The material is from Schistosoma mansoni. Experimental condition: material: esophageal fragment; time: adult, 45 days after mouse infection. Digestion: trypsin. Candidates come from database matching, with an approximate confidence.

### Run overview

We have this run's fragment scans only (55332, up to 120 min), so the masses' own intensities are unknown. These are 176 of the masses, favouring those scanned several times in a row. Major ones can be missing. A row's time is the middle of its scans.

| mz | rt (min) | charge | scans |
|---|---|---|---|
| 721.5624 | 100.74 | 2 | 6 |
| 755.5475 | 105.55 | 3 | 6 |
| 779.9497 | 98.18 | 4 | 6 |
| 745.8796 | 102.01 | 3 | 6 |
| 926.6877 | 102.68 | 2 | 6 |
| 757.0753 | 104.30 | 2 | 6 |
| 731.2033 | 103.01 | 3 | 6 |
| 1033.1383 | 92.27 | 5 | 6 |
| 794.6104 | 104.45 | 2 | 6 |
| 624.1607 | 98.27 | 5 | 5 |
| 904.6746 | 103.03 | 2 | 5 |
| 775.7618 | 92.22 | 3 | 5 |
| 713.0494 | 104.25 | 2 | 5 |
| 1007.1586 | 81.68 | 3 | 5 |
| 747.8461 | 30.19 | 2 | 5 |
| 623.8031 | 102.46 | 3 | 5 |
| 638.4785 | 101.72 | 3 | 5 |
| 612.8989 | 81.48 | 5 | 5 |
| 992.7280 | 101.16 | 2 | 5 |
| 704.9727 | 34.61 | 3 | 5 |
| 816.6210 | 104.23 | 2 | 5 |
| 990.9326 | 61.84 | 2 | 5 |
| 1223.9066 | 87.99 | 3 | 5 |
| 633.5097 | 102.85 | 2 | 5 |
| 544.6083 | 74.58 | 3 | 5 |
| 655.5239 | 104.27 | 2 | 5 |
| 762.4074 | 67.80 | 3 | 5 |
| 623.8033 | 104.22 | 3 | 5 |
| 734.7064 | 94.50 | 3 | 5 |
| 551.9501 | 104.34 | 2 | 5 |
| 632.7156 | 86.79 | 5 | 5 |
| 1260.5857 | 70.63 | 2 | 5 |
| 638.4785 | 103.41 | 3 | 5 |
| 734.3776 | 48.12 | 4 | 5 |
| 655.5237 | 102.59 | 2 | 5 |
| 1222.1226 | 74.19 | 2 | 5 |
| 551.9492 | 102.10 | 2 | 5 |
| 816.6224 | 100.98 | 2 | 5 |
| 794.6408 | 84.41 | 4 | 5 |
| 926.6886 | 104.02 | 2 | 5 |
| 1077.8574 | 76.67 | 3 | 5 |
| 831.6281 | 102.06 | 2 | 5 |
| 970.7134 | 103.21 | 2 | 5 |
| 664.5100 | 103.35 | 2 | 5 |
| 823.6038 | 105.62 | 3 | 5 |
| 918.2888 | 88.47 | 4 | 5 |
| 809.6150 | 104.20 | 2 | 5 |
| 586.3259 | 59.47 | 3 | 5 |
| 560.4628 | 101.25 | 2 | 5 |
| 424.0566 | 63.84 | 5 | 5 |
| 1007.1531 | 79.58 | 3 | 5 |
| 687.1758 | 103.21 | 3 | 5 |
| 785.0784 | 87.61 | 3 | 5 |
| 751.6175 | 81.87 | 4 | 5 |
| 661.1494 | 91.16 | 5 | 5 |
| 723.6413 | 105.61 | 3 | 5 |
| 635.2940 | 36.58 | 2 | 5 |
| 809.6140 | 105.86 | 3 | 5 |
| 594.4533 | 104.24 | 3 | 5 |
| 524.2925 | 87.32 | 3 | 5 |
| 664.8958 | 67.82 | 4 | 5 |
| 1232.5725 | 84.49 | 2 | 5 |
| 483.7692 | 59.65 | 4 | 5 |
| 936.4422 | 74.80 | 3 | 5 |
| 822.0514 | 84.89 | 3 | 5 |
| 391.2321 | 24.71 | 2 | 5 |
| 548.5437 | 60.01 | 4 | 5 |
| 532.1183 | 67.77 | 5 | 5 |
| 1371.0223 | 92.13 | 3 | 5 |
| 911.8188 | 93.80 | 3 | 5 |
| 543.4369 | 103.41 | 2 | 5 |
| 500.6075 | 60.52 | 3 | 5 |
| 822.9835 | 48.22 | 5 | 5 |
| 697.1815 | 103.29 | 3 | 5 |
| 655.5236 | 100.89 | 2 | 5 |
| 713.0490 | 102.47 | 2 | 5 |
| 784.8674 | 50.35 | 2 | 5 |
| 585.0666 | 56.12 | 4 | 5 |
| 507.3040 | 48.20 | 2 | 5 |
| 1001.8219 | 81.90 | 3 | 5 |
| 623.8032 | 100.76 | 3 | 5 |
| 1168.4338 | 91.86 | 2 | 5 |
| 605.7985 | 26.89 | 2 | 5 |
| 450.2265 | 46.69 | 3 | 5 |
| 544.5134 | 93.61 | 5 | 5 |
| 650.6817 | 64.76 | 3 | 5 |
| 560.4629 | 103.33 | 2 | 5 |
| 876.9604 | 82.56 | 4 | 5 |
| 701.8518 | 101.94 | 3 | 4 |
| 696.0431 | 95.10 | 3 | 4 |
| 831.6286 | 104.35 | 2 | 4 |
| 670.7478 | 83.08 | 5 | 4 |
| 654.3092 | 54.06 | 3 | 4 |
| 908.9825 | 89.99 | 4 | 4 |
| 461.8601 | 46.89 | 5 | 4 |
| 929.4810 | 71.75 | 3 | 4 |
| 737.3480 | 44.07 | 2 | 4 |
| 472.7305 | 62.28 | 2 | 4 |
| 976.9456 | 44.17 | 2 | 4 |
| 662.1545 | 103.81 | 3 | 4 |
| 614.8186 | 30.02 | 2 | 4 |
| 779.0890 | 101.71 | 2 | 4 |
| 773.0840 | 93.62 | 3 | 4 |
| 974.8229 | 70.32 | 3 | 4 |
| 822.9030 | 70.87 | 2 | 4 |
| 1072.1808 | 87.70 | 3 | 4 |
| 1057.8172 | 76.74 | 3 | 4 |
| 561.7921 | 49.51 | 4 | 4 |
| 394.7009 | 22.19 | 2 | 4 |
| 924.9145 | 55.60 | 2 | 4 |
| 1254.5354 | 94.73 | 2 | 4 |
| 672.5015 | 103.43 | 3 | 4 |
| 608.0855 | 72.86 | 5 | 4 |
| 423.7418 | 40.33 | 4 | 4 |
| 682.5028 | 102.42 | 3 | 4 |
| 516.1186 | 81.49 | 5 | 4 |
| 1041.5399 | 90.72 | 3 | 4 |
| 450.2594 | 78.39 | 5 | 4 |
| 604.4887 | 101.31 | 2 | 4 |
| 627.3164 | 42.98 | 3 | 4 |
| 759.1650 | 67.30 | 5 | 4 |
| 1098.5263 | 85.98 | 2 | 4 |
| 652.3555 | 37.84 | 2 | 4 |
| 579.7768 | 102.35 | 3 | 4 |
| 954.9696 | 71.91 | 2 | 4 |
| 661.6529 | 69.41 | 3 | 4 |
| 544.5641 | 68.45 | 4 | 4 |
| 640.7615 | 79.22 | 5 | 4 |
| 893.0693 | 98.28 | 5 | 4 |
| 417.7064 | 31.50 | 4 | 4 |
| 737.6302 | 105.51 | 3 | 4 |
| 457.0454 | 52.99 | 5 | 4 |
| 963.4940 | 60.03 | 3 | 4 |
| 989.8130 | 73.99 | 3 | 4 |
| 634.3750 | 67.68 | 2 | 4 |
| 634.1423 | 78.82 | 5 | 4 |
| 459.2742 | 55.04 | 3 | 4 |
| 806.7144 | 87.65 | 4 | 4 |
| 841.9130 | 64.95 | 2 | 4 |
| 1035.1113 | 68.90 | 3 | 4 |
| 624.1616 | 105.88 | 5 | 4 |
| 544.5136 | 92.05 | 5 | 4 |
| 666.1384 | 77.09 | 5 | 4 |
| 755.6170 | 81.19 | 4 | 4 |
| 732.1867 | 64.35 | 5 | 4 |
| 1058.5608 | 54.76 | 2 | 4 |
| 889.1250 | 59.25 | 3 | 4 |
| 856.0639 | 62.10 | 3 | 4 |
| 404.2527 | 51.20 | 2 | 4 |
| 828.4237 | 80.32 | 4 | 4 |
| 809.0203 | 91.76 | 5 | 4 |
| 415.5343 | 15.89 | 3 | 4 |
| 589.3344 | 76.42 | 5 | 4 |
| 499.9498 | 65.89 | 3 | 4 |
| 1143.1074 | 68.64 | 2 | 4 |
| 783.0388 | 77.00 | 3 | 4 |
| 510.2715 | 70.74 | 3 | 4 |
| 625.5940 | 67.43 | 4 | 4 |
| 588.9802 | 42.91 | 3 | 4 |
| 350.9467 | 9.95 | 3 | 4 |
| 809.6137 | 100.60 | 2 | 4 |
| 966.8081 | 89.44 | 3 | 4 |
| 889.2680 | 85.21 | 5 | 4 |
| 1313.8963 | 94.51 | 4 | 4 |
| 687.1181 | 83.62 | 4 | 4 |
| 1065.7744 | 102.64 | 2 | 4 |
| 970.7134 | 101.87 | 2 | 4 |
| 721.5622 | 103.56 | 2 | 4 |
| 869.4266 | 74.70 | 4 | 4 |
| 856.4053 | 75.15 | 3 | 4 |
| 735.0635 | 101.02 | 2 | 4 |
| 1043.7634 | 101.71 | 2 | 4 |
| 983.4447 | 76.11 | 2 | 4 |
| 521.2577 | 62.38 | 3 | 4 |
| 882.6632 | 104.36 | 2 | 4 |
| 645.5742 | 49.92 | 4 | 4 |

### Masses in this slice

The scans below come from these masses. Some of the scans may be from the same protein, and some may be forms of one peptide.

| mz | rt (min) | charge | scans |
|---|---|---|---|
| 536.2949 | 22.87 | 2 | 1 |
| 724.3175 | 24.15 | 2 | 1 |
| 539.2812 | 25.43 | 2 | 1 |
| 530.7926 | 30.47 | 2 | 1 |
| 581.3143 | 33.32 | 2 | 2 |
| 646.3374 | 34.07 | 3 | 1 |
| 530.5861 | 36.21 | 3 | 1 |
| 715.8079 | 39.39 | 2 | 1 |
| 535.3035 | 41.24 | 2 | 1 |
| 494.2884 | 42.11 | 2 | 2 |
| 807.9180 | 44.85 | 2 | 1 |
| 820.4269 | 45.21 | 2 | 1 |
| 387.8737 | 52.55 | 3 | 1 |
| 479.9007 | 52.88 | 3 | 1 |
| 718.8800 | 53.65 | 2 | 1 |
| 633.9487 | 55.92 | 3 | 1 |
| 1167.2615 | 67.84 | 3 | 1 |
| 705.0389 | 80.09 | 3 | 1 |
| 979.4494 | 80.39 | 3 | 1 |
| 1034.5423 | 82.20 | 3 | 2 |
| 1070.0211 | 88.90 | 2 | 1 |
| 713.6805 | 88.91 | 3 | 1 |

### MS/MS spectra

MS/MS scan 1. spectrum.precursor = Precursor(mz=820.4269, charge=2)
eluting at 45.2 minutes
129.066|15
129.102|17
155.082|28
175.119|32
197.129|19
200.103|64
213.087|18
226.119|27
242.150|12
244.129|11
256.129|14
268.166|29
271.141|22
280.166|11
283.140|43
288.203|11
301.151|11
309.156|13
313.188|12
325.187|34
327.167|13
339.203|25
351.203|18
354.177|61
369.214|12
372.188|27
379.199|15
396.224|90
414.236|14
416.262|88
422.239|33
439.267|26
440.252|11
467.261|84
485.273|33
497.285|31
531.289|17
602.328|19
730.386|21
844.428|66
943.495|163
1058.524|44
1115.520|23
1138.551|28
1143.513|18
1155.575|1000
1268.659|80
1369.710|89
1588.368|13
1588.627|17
Proposed peptide: GAAATLPDVNQADQLR [firm, 99%]
Fragment matches:
mz,ion
129.066,b2
175.119,y1
200.103,b3
213.087,int. PD
226.119,int. AAT-18
242.150,int. QL
244.129,int. AAT
271.141,b4
288.203,y2
354.177,b5-18
372.188,b5
416.262,y3
467.261,b6-18
485.273,b6
531.289,y4
602.328,y5
730.386,y6
844.428,y7
943.495,y8
1058.524,y9
1138.551,y10-17
1155.575,y10
1268.659,y11
1369.710,y12

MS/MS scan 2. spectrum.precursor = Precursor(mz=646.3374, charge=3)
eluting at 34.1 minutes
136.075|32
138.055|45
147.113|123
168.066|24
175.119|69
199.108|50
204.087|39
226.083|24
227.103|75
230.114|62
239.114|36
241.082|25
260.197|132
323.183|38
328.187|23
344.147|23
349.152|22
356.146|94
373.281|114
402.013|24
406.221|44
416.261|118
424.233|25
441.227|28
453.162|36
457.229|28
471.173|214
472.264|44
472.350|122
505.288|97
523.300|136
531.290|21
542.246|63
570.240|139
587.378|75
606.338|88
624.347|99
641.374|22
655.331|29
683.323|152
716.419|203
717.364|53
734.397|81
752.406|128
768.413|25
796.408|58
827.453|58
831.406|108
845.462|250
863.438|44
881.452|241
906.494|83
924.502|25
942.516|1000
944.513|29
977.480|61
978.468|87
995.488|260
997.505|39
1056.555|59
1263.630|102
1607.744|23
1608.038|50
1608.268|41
Proposed peptide: KGHTVTQENPEEDVLLK [firm, 99%]
Fragment matches:
mz,ion
147.113,y1
199.108,int. PE-28
227.103,int. PE
230.114,int. TQ
239.114,int. HT
260.197,y2
323.183,b3
328.187,int. DVL
344.147,int. EDV
356.146,int. PEE
373.281,y3
406.221,b4-18
424.233,b4
441.227,b8^2+
457.229,int. EDVL
471.173,int. PEED
472.350,y4
505.288,b5-18
523.300,b5
570.240,int. PEEDV
587.378,y5
606.338,b6-18
624.347,b6
683.323,int. PEEDVL
716.419,y6
734.397,b7-18
752.406,b7
827.453,y7-18
845.462,y7
863.438,b8-18
881.452,b8
924.502,y8-18
942.516,y8
977.480,b9-18
978.468,b9-17
995.488,b9
1056.555,y9

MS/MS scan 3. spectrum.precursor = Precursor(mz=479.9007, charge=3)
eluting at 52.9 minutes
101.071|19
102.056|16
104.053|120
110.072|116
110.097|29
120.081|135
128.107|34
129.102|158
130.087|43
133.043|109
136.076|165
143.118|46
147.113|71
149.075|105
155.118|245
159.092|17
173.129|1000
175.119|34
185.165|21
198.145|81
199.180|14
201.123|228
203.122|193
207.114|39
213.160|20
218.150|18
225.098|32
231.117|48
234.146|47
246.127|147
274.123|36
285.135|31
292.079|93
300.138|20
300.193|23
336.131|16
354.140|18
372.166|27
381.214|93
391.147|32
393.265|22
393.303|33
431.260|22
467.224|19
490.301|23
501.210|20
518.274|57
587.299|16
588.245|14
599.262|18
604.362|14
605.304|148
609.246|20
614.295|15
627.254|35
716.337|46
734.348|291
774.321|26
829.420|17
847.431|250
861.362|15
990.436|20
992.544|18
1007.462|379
Proposed peptide: SLVMC(+57.02)IESHFSK [firm, 99%]
Fragment matches:
mz,ion
102.056,imm E
104.053,imm M
110.072,imm H
120.081,imm F
129.102,y1-18
130.087,y1-17
133.043,imm C(cam)
147.113,y1
173.129,a2
185.165,int. LV-28
201.123,b2
203.122,int. VM-28
213.160,int. LV
225.098,int. SH
231.117,int. VM
234.146,y2
246.127,int. C(+57.02)I-28
274.123,int. C(+57.02)I
285.135,int. HF
292.079,int. MC(+57.02)
300.193,b3
336.131,int. ESH-18
354.140,int. ESH
372.166,int. SHF
381.214,y3
391.147,int. VMC(+57.02)
467.224,int. IESH
501.210,int. ESHF
518.274,y4
587.299,y5-18
605.304,y5
716.337,y6-18
734.348,y6
829.420,y7-18
847.431,y7
990.436,y8-17
1007.462,y8

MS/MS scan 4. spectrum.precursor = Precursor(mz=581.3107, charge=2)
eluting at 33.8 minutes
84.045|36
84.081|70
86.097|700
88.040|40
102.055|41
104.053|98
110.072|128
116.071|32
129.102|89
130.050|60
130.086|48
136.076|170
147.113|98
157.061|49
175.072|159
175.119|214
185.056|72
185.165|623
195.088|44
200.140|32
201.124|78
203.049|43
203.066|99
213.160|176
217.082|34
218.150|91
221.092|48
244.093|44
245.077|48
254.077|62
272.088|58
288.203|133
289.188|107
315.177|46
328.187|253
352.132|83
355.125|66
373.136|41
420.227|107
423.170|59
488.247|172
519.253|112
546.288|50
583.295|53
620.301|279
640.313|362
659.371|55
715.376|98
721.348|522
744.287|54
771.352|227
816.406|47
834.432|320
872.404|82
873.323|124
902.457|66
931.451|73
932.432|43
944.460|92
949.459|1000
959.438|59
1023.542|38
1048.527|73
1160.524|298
Proposed peptide: LVDLTTSQER [firm, 99%]
Fragment matches:
mz,ion
84.045,imm E-18
86.097,imm L/I
88.040,imm D
102.055,imm E
175.119,y1
185.165,a2
213.160,b2
328.187,b3
519.253,y4
620.301,y5
721.348,y6
834.432,y7
931.451,y8-18
932.432,y8-17
949.459,y8
1048.527,y9
Likely co-fragmented peptide: DSSTMGYMAAK (2+), giving y1 147.113, b2 203.066, y2 218.150, y3 289.188, y4 420.227, y5 583.295, y6 640.313, y7 771.352, y8 872.404, y9 959.438

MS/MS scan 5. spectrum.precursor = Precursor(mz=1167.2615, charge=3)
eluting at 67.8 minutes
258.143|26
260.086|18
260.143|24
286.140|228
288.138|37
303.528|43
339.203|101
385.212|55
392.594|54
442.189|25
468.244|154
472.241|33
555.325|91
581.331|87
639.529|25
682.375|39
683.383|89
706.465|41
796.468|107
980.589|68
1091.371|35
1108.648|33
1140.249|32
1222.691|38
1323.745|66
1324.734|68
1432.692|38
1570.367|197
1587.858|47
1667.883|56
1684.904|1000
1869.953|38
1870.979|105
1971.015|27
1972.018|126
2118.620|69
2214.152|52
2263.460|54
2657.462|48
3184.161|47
Proposed peptide: GDIVSNSSTSPQIEITWPTYTNQALLQGIHTK [good, 90%]
Fragment matches:
mz,ion
258.143,a3
286.140,b3
339.203,int. PQI
385.212,b4
468.244,int. PQIE
472.241,b5
555.325,y5
581.331,int. PQIEI
682.375,int. PQIEIT
683.383,y6
796.468,y7
980.589,y9
1108.648,y10
1222.691,y11
1323.745,y12
1587.858,y14
1667.883,y15-17
1684.904,y15
1870.979,y16
1972.018,y17
2214.152,y19

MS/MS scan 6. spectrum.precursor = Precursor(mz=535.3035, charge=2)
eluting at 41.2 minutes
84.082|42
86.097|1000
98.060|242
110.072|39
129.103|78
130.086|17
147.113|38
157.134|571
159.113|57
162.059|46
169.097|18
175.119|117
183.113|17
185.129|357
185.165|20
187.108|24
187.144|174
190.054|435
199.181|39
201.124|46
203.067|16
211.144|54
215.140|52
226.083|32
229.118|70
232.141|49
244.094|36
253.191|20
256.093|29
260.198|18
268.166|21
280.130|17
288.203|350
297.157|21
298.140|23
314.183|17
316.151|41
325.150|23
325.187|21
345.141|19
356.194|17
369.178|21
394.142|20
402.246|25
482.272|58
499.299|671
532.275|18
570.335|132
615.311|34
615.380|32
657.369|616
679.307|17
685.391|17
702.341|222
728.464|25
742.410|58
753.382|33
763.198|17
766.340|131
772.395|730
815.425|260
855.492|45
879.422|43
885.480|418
Proposed peptide: ALLDSAPAVGR [firm, 99%]
Fragment matches:
mz,ion
86.097,imm L/I
157.134,a2
169.097,int. AP
175.119,y1
185.129,b2
201.124,int. LD-28
203.067,int. DS
229.118,int. LD
232.141,y2
268.166,int. PAV
298.140,int. LDS-18
314.183,y3-17
316.151,int. LDS
325.187,int. PAVG
402.246,y4
482.272,y5-17
499.299,y5
570.335,y6
657.369,y7
772.395,y8
885.480,y9

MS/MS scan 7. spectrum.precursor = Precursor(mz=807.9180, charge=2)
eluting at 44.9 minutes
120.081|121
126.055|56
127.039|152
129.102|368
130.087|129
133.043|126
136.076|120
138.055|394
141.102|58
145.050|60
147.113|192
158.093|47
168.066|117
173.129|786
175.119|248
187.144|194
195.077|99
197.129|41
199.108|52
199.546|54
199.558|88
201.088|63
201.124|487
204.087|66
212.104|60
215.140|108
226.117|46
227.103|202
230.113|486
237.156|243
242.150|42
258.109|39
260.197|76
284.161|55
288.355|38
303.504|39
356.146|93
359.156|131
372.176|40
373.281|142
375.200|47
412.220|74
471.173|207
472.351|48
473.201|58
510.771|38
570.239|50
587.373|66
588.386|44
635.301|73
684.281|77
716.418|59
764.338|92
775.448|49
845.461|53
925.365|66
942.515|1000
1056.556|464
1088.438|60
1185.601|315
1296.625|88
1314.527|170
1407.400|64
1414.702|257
Against scan 2, the neutral mass is about 322.17 Da lighter. The peaks in common include that scan's y2, y3, y4, y5, y6, y7, y8 and y9.
Proposed peptide: TVTQENPEEDVLLK [firm, 99%]
Fragment matches:
mz,ion
129.102,y1-18
130.087,y1-17
147.113,y1
173.129,a2
199.108,int. PE-28
201.124,b2
212.104,int. NP
227.103,int. PE
230.113,int. TQ
258.109,int. QE
260.197,y2
284.161,b3-18
356.146,int. PEE
359.156,int. TQE
373.281,y3
412.220,b4-18
471.173,int. PEED
472.351,y4
473.201,int. TQEN
570.239,int. PEEDV
587.373,y5
716.418,y6
845.461,y7
942.515,y8
1056.556,y9
1185.601,y10
1296.625,y11-17
1414.702,y12

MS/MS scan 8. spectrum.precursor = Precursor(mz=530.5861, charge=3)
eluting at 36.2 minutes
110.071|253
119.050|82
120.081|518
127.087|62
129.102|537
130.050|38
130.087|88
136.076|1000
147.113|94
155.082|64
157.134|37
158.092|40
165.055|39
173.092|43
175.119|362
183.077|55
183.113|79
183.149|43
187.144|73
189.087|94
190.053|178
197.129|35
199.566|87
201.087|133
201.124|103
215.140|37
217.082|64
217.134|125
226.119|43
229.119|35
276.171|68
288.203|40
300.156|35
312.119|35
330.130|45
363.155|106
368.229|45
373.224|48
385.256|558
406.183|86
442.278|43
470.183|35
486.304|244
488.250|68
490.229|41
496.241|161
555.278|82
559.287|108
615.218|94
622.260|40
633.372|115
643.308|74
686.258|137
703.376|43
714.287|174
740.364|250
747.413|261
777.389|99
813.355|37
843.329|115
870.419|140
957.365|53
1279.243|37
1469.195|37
Proposed peptide: SEM(+15.99)HNVENFTPLR [firm, 99%]
Fragment matches:
mz,ion
110.071,imm H
120.081,imm F
158.092,y1-17
175.119,y1
189.087,a2
217.082,b2
288.203,y2
368.229,y3-17
385.256,y3
470.183,b8-18^2+
486.304,y4
490.229,int. VENF
615.218,b5
633.372,y5
714.287,b6
747.413,y6
843.329,b7
957.365,b8
Likely co-fragmented peptide: M(+15.99)ANHSEYPFKDAY (3+), giving y4 496.241, y5 643.308, b6 686.258, y6 740.364

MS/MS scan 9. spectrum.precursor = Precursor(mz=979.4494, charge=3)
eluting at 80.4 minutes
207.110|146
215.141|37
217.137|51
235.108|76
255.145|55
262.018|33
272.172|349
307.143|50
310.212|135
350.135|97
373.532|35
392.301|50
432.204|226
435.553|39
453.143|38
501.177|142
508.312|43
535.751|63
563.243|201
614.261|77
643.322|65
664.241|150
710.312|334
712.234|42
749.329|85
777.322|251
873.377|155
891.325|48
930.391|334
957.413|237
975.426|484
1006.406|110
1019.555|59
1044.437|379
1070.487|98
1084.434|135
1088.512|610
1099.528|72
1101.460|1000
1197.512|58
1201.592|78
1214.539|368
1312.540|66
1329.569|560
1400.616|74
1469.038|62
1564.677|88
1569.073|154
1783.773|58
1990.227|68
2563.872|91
Proposed peptide: LPNC(+57.02)EYPTLITAYADLGNGYFMC(+57.02)PR [firm, 99%]
Fragment matches:
mz,ion
215.141,int. TL
235.108,int. AY
255.145,y2-17
272.172,y2
350.135,int. YAD
432.204,y3
453.143,int. C(+57.02)EY
501.177,int. PNC(+57.02)E
563.243,y4
614.261,b5
664.241,int. PNC(+57.02)EY
710.312,y5
749.329,a6
777.322,b6
873.377,y6
930.391,y7
957.413,b8-18
975.426,b8
1044.437,y8
1070.487,b9-18
1084.434,y9-17
1088.512,b9
1101.460,y9
1197.512,y10-17
1201.592,b10
1214.539,y10
1312.540,y11-17
1329.569,y11
1400.616,y12

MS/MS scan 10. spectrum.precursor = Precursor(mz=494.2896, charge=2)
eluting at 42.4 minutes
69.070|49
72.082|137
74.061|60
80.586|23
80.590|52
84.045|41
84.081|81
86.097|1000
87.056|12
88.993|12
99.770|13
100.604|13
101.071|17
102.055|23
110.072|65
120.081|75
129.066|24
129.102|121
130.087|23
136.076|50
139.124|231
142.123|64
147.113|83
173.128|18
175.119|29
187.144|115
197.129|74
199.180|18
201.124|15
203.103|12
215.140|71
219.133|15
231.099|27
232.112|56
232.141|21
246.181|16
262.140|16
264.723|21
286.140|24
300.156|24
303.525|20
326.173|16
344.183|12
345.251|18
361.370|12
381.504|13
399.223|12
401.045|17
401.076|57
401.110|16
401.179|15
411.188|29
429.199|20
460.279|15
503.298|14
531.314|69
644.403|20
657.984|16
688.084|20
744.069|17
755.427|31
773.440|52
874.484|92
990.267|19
Proposed peptide: ITELADVVK [firm, 99%]
Fragment matches:
mz,ion
72.082,imm V
74.061,imm T
84.045,imm E-18
84.081,imm K-17
86.097,imm L/I
102.055,imm E
129.102,y1-18
130.087,y1-17
147.113,y1
187.144,a2
197.129,b2-18
203.103,int. TE-28
215.140,b2
231.099,int. TE
246.181,y2
286.140,int. ADV
300.156,int. LAD
326.173,b3-18
344.183,b3
345.251,y3
399.223,int. LADV
429.199,int. ELAD
460.279,y4
531.314,y5
644.403,y6
755.427,y7-18
773.440,y7
874.484,y8

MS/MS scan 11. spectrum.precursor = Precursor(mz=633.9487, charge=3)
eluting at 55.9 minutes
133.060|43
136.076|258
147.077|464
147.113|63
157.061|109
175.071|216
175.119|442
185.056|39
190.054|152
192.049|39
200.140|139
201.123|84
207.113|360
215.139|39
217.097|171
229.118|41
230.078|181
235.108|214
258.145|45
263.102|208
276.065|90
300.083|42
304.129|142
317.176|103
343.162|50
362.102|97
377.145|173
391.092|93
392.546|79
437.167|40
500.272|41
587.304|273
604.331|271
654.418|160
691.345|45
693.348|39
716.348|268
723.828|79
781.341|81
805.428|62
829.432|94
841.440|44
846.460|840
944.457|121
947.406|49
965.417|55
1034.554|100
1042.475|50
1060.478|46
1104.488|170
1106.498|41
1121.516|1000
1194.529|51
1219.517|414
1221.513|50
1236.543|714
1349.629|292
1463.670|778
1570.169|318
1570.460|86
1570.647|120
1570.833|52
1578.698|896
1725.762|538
Proposed peptide: SSFDNIDC(+57.02)DLESWRR [firm, 99%]
Fragment matches:
mz,ion
147.077,a2
157.061,b2-18
175.071,b2
175.119,y1
201.123,int. ID-28
207.113,int. SF-28
217.097,int. SF-18
229.118,int. ID
230.078,int. DN
235.108,int. SF
263.102,int. FD
276.065,int. DC(+57.02)
304.129,b3-18
343.162,int. DNI
377.145,int. FDN
391.092,int. DC(+57.02)D
437.167,b4
500.272,y3-17
587.304,y4-17
604.331,y4
716.348,y5-17
723.828,y11-17^2+
781.341,y12-17^2+
829.432,y6-17
846.460,y6
944.457,y7-17
1104.488,y8-17
1121.516,y8
1219.517,y9-17
1236.543,y9
1349.629,y10
1463.670,y11
1578.698,y12
1725.762,y13

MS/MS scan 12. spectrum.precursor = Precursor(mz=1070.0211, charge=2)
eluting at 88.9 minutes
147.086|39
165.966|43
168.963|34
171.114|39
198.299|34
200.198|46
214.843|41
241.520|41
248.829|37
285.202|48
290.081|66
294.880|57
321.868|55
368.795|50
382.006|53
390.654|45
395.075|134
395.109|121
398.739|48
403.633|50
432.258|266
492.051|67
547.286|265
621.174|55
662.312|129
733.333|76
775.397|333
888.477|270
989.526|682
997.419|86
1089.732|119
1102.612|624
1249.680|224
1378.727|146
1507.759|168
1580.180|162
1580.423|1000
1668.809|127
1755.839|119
Proposed peptide: GLVDSC(+57.02)EEFLTILDDVASR [firm, 99%]
Fragment matches:
mz,ion
171.114,b2
290.081,int. C(+57.02)E
432.258,y4
547.286,y5
662.312,y6
775.397,y7
888.477,y8
989.526,y9
1102.612,y10
1249.680,y11
1378.727,y12
1507.759,y13

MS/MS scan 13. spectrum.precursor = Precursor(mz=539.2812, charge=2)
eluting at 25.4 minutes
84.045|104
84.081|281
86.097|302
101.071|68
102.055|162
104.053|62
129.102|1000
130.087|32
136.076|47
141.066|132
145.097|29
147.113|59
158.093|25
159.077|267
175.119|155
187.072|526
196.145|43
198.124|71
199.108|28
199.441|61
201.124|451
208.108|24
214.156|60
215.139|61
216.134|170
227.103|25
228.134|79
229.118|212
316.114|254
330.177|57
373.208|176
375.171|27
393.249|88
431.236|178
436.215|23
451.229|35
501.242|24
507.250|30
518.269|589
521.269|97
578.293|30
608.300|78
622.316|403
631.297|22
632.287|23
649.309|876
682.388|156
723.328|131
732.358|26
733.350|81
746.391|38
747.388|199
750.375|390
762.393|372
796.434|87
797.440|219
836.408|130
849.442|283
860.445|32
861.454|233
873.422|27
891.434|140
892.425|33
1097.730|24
Proposed peptide: DIVQTSSATR [firm, 99%]
Fragment matches:
mz,ion
84.045,imm Q-17
86.097,imm L/I
101.071,imm Q
158.093,y1-17
175.119,y1
201.124,a2
229.118,b2
330.177,y3-17
521.269,y5
622.316,y6
732.358,y7-18
733.350,y7-17
750.375,y7
849.442,y8
Likely co-fragmented peptide: GEEIMSGAQR (2+), giving b2 187.072, b3 316.114, y4 431.236, y5 518.269, y6 649.309, y7 762.393, y8 891.434

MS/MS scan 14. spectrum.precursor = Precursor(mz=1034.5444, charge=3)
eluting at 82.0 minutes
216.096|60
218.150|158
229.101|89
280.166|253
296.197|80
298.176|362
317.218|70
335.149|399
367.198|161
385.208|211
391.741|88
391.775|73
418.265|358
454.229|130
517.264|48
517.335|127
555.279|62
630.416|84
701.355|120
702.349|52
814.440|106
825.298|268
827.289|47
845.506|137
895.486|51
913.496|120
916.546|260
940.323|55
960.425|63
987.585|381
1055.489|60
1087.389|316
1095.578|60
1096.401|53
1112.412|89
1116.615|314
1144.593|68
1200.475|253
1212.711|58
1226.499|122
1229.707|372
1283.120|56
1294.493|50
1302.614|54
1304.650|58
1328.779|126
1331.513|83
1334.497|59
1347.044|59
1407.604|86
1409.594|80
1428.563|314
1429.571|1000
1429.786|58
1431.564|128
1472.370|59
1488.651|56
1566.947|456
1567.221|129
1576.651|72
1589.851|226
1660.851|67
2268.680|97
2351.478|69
Proposed peptide: SPLSSTQLVYLDHAC(+57.02)TVLEAASQLVTVAK [firm, 99%]
Fragment matches:
mz,ion
216.096,int. SQ
218.150,y2
280.166,b3-18
298.176,b3
317.218,y3
367.198,b4-18
385.208,b4
418.265,y4
454.229,b5-18
517.335,y5
555.279,b6-18
630.416,y6
701.355,b7
814.440,b8
845.506,y8
895.486,b9-18
913.496,b9
916.546,y9
987.585,y10
1116.615,y11
1144.593,y21^2+
1229.707,y12
1328.779,y13
1589.851,y15

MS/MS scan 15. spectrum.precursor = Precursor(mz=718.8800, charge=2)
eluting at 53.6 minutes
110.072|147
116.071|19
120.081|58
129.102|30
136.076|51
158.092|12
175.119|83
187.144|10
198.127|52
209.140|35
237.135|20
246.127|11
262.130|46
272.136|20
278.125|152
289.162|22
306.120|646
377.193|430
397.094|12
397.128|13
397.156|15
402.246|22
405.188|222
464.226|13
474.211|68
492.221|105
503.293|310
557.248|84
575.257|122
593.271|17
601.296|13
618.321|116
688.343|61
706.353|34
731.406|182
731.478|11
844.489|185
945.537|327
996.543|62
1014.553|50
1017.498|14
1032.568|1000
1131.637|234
Proposed peptide: (-17.03)-QGHVSTLIDTLNR [firm, 99%]
Fragment matches:
mz,ion
110.072,imm H
158.092,y1-17
175.119,y1
209.140,int. HV-28
237.135,int. HV
272.136,y2-17
278.125,a3
289.162,y2
306.120,b3
377.193,a4
402.246,y3
405.188,b4
464.226,a5
474.211,b5-18
492.221,b5
503.293,y4
575.257,b6-18
593.271,b6
601.296,y5-17
618.321,y5
688.343,b7-18
706.353,b7
731.406,y6
844.489,y7
945.537,y8
1014.553,y9-18
1017.498,b10-18
1032.568,y9
1131.637,y10

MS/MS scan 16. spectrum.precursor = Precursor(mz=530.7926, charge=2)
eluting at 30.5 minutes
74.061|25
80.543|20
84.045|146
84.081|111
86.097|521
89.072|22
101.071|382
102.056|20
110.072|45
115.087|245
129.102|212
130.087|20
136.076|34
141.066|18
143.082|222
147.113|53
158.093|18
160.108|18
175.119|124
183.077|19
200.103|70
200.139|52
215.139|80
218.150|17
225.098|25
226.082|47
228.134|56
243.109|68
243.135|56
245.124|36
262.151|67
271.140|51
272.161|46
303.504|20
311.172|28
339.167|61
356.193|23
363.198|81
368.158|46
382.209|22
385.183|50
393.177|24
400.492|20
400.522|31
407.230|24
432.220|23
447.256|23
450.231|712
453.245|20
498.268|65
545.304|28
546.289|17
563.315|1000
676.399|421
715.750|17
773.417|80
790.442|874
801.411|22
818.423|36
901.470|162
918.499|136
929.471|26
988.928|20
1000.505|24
Proposed peptide: AAQNLLSTSR [firm, 99%]
Fragment matches:
mz,ion
74.061,imm T
84.045,imm Q-17
86.097,imm L/I
101.071,imm Q
115.087,a2
143.082,b2
158.093,y1-17
175.119,y1
200.103,int. AQ
200.139,int. NL-28
228.134,int. NL
243.109,int. QN
245.124,y2-17
262.151,y2
271.140,b3
356.193,int. QNL
363.198,y3
368.158,b4-17
385.183,b4
432.220,y4-18
450.231,y4
498.268,b5
545.304,y5-18
546.289,y5-17
563.315,y5
676.399,y6
773.417,y7-17
790.442,y7
901.470,y8-17
918.499,y8

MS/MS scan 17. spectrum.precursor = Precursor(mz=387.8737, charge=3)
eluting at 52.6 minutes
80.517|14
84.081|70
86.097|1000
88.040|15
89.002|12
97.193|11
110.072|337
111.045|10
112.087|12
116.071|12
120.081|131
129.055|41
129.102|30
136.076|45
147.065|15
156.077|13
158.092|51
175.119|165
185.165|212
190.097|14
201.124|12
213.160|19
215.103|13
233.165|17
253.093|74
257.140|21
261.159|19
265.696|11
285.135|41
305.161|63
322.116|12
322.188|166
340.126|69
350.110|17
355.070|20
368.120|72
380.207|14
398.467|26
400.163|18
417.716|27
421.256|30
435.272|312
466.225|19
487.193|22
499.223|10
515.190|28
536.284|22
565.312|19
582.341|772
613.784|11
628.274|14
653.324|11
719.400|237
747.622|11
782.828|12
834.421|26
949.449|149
The same neutral mass as scan 4, in a different charge state, but 19 min later. Recurring here: that scan's b2, y1, y7 and y8.
Proposed peptide: LVDLTTSQER [tentative, 55%]
Fragment matches:
mz,ion
86.097,imm L/I
88.040,imm D
112.087,imm R-17
158.092,y1-17
175.119,y1
185.165,a2
213.160,b2
417.716,y7^2+
466.225,y8-18^2+
834.421,y7
949.449,y8

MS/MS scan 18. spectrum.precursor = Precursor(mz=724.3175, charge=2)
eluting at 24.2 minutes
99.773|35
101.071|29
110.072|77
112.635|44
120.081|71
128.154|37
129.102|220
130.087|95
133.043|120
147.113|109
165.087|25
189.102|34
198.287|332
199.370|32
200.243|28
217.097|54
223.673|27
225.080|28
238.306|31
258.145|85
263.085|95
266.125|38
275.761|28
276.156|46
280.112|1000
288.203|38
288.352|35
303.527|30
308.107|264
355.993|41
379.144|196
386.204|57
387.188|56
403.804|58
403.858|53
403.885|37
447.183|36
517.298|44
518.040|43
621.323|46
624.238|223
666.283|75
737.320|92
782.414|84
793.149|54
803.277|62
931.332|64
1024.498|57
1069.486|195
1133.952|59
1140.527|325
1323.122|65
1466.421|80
Proposed peptide: C(+57.02)FAGDDHQIQEK [firm, 99%]
Fragment matches:
mz,ion
101.071,imm Q
110.072,imm H
120.081,imm F
129.102,y1-18
130.087,y1-17
133.043,a1
147.113,y1
258.145,y2-18
266.125,int. HQ
276.156,y2
280.112,a2
308.107,b2
379.144,b3
386.204,y3-18
387.188,y3-17
517.298,y4
782.414,y6
803.277,b7
931.332,b8
1069.486,y9
1140.527,y10

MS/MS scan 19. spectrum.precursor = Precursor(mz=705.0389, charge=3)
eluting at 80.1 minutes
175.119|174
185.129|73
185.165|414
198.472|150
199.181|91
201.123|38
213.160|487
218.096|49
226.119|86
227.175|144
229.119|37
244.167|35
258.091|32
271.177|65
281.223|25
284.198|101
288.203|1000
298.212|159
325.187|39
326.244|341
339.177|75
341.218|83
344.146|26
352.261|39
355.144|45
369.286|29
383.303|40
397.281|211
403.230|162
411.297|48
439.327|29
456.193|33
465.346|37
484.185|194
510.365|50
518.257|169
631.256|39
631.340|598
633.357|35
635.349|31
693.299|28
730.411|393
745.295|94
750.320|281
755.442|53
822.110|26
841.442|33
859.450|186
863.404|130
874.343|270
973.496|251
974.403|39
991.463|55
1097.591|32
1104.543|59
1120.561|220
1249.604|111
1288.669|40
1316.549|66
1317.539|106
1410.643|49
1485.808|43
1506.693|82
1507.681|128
Proposed peptide: LVLLAPPC(+57.02)EFNEVLDDIR [firm, 99%]
Fragment matches:
mz,ion
175.119,y1
185.129,int. LA
185.165,a2
199.181,int. LL-28
201.123,int. EV-28
213.160,b2
227.175,int. LL
229.119,int. EV
258.091,int. PC(+57.02)
271.177,y2-17
288.203,y2
298.212,int. LLA
326.244,b3
344.146,int. LDD
355.144,int. PPC(+57.02)
397.281,int. VLLA
403.230,y3
439.327,b4
484.185,int. PPC(+57.02)E
510.365,b5
518.257,y4
631.256,int. PPC(+57.02)EF
631.340,y5
730.411,y6
745.295,int. PPC(+57.02)EFN
841.442,y7-18
859.450,y7
973.496,y8
1120.561,y9
1249.604,y10
1506.693,y12
Likely co-fragmented peptide: NMPQVLNTLLQLGTEC(+57.02)QR (3+), giving y5 693.299, y6 750.320, y7 863.404, y8 991.463, y9 1104.543

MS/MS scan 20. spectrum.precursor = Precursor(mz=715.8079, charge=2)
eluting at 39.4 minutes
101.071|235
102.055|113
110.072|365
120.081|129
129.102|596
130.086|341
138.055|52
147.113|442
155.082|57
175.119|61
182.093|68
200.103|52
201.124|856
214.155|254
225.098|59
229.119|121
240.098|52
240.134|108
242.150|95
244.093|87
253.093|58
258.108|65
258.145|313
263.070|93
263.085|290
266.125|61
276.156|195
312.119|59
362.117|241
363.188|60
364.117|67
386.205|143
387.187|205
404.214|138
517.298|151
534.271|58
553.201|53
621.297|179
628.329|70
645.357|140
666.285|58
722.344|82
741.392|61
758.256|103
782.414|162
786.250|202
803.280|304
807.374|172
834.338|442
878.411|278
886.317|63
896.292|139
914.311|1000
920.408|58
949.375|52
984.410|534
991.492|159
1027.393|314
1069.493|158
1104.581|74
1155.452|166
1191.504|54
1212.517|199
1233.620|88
Compared with scan 18, this peptide measures about 17.02 Da lighter. The peaks in common include that scan's y1, y2, y4, y6 and y9. Shifted by that mass: that scan's b3 to 362.117, b7 to 786.250, b8 to 914.311.
Proposed peptide: C(+39.99)FAGDDHQIQEK [fair, 70%]
Fragment matches:
mz,ion
101.071,imm Q
102.055,imm E
110.072,imm H
120.081,imm F
129.102,y1-18
130.086,y1-17
147.113,y1
214.155,int. QI-28
225.098,int. DH-28
240.098,int. QE-18
242.150,int. QI
244.093,int. AGD
253.093,int. DH
258.108,int. QE
258.145,y2-18
263.085,a2
266.125,int. HQ
276.156,y2
362.117,b3
386.205,y3-18
387.187,y3-17
404.214,y3
517.298,y4
628.329,y5-17
645.357,y5
758.256,a7
782.414,y6
786.250,b7
886.317,a8
896.292,b8-18
914.311,b8
1027.393,b9
1069.493,y9
1155.452,b10

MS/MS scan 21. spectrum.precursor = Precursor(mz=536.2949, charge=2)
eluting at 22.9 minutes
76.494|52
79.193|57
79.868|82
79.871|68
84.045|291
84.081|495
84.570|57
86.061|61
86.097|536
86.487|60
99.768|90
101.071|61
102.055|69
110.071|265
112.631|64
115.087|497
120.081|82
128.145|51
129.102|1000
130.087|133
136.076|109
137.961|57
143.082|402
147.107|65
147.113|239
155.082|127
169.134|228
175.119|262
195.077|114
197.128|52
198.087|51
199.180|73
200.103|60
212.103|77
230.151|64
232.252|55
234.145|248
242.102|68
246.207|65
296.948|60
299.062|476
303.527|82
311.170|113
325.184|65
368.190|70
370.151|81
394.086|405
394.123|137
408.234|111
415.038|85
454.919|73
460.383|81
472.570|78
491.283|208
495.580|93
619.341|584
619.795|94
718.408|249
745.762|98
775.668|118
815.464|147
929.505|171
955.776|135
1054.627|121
Proposed peptide: AAGGPVQSAVSK [firm, 99%]
Fragment matches:
mz,ion
84.045,imm Q-17
84.081,imm K-17
101.071,imm Q
115.087,a2
129.102,y1-18
130.087,y1-17
143.082,b2
147.113,y1
200.103,b3
212.103,int. GGP
234.145,y2
311.170,int. GGPV
408.234,y8^2+
491.283,y5
619.341,y6
718.408,y7
815.464,y8
929.505,y10

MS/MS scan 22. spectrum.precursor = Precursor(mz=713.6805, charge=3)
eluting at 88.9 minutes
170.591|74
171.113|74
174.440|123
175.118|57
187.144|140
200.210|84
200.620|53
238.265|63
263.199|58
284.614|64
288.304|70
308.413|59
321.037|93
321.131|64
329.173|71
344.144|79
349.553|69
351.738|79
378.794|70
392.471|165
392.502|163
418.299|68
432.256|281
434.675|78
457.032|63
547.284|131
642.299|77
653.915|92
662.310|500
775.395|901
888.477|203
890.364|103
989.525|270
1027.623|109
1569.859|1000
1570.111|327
The same neutral mass as scan 12, in a different charge state and at about the same time. The peaks in common include scan 12's b2, y4, y5, y6, y7, y8 and y9.
Proposed peptide: GLVDSC(+57.02)EEFLTILDDVASR [firm, 99%]
Fragment matches:
mz,ion
171.113,b2
175.118,y1
344.144,int. LDD
432.256,y4
547.284,y5
662.310,y6
775.395,y7
888.477,y8
890.364,b8
989.525,y9

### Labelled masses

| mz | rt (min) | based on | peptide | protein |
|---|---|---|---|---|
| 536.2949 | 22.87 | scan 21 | AAGGPVQSAVSK | Putative talin (G4V654) |
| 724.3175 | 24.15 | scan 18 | C(+57.02)FAGDDHQIQEK | F-actin-capping protein subunit alpha (G4LVU9) |
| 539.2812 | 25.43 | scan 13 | DIVQTSSATR | Putative talin (G4V654) |
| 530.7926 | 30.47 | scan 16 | AAQNLLSTSR | Putative talin (G4V654) |
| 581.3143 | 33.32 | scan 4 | LVDLTTSQER | Putative talin (G4V654) |
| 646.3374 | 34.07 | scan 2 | KGHTVTQENPEEDVLLK | 40S ribosomal protein S8 (A0A5K4FBY9) |
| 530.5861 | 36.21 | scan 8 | SEM(+15.99)HNVENFTPLR | Putative talin (G4V654) |
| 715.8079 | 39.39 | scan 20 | C(+39.99)FAGDDHQIQEK (uncertain) | F-actin-capping protein subunit alpha (G4LVU9), if the peptide is right |
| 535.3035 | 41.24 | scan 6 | ALLDSAPAVGR | Putative talin (G4V654) |
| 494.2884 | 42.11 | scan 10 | ITELADVVK | Putative talin (G4V654) |
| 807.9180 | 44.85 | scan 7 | TVTQENPEEDVLLK | 40S ribosomal protein S8 (A0A5K4FBY9) |
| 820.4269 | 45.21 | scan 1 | GAAATLPDVNQADQLR | Putative talin (G4V654) |
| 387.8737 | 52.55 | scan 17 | LVDLTTSQER (uncertain) | Putative talin (G4V654), if the peptide is right |
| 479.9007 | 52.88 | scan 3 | SLVMC(+57.02)IESHFSK | F-actin-capping protein subunit alpha (G4LVU9) |
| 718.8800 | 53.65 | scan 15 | (-17.03)-QGHVSTLIDTLNR | Putative talin (G4V654) |
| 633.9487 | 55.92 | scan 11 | SSFDNIDC(+57.02)DLESWRR | F-actin-capping protein subunit alpha (G4LVU9) |
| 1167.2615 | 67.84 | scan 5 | GDIVSNSSTSPQIEITWPTYTNQALLQGIHTK | Putative talin (G4V654) |
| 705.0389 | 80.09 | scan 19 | LVLLAPPC(+57.02)EFNEVLDDIR | F-actin-capping protein subunit alpha (G4LVU9) |
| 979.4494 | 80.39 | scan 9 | LPNC(+57.02)EYPTLITAYADLGNGYFMC(+57.02)PR | F-actin-capping protein subunit alpha (G4LVU9) |
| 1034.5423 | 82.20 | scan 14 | SPLSSTQLVYLDHAC(+57.02)TVLEAASQLVTVAK | Putative talin (G4V654) |
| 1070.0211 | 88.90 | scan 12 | GLVDSC(+57.02)EEFLTILDDVASR | Putative talin (G4V654) |
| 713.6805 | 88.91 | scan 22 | GLVDSC(+57.02)EEFLTILDDVASR | Putative talin (G4V654) |

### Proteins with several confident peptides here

- Scans 1, 4, 5, 6, 8, 10, 12, 13, 14, 15, 16, 21 and 22: 12 peptides of Putative talin (G4V654). These scans cover residues 1798-1807, 1836-1845, 1931-1941, 1975-2003, 2024-2055, 2126-2141, 2291-2303, 2342-2350, 2492-2503, 2515-2524 and 2863-2894 of its 2917 residues. Scan 17 may belong here too.
- Scans 2 and 7: 2 peptides of 40S ribosomal protein S8 (A0A5K4FBY9). These scans cover residues 73-89 of its 123 residues.
- Scans 3, 9, 11, 18 and 19: 5 peptides of F-actin-capping protein subunit alpha (G4LVU9). These scans cover residues 18-47, 65-89, 112-126 and 158-169 of its 295 residues. Scan 20 may belong here too.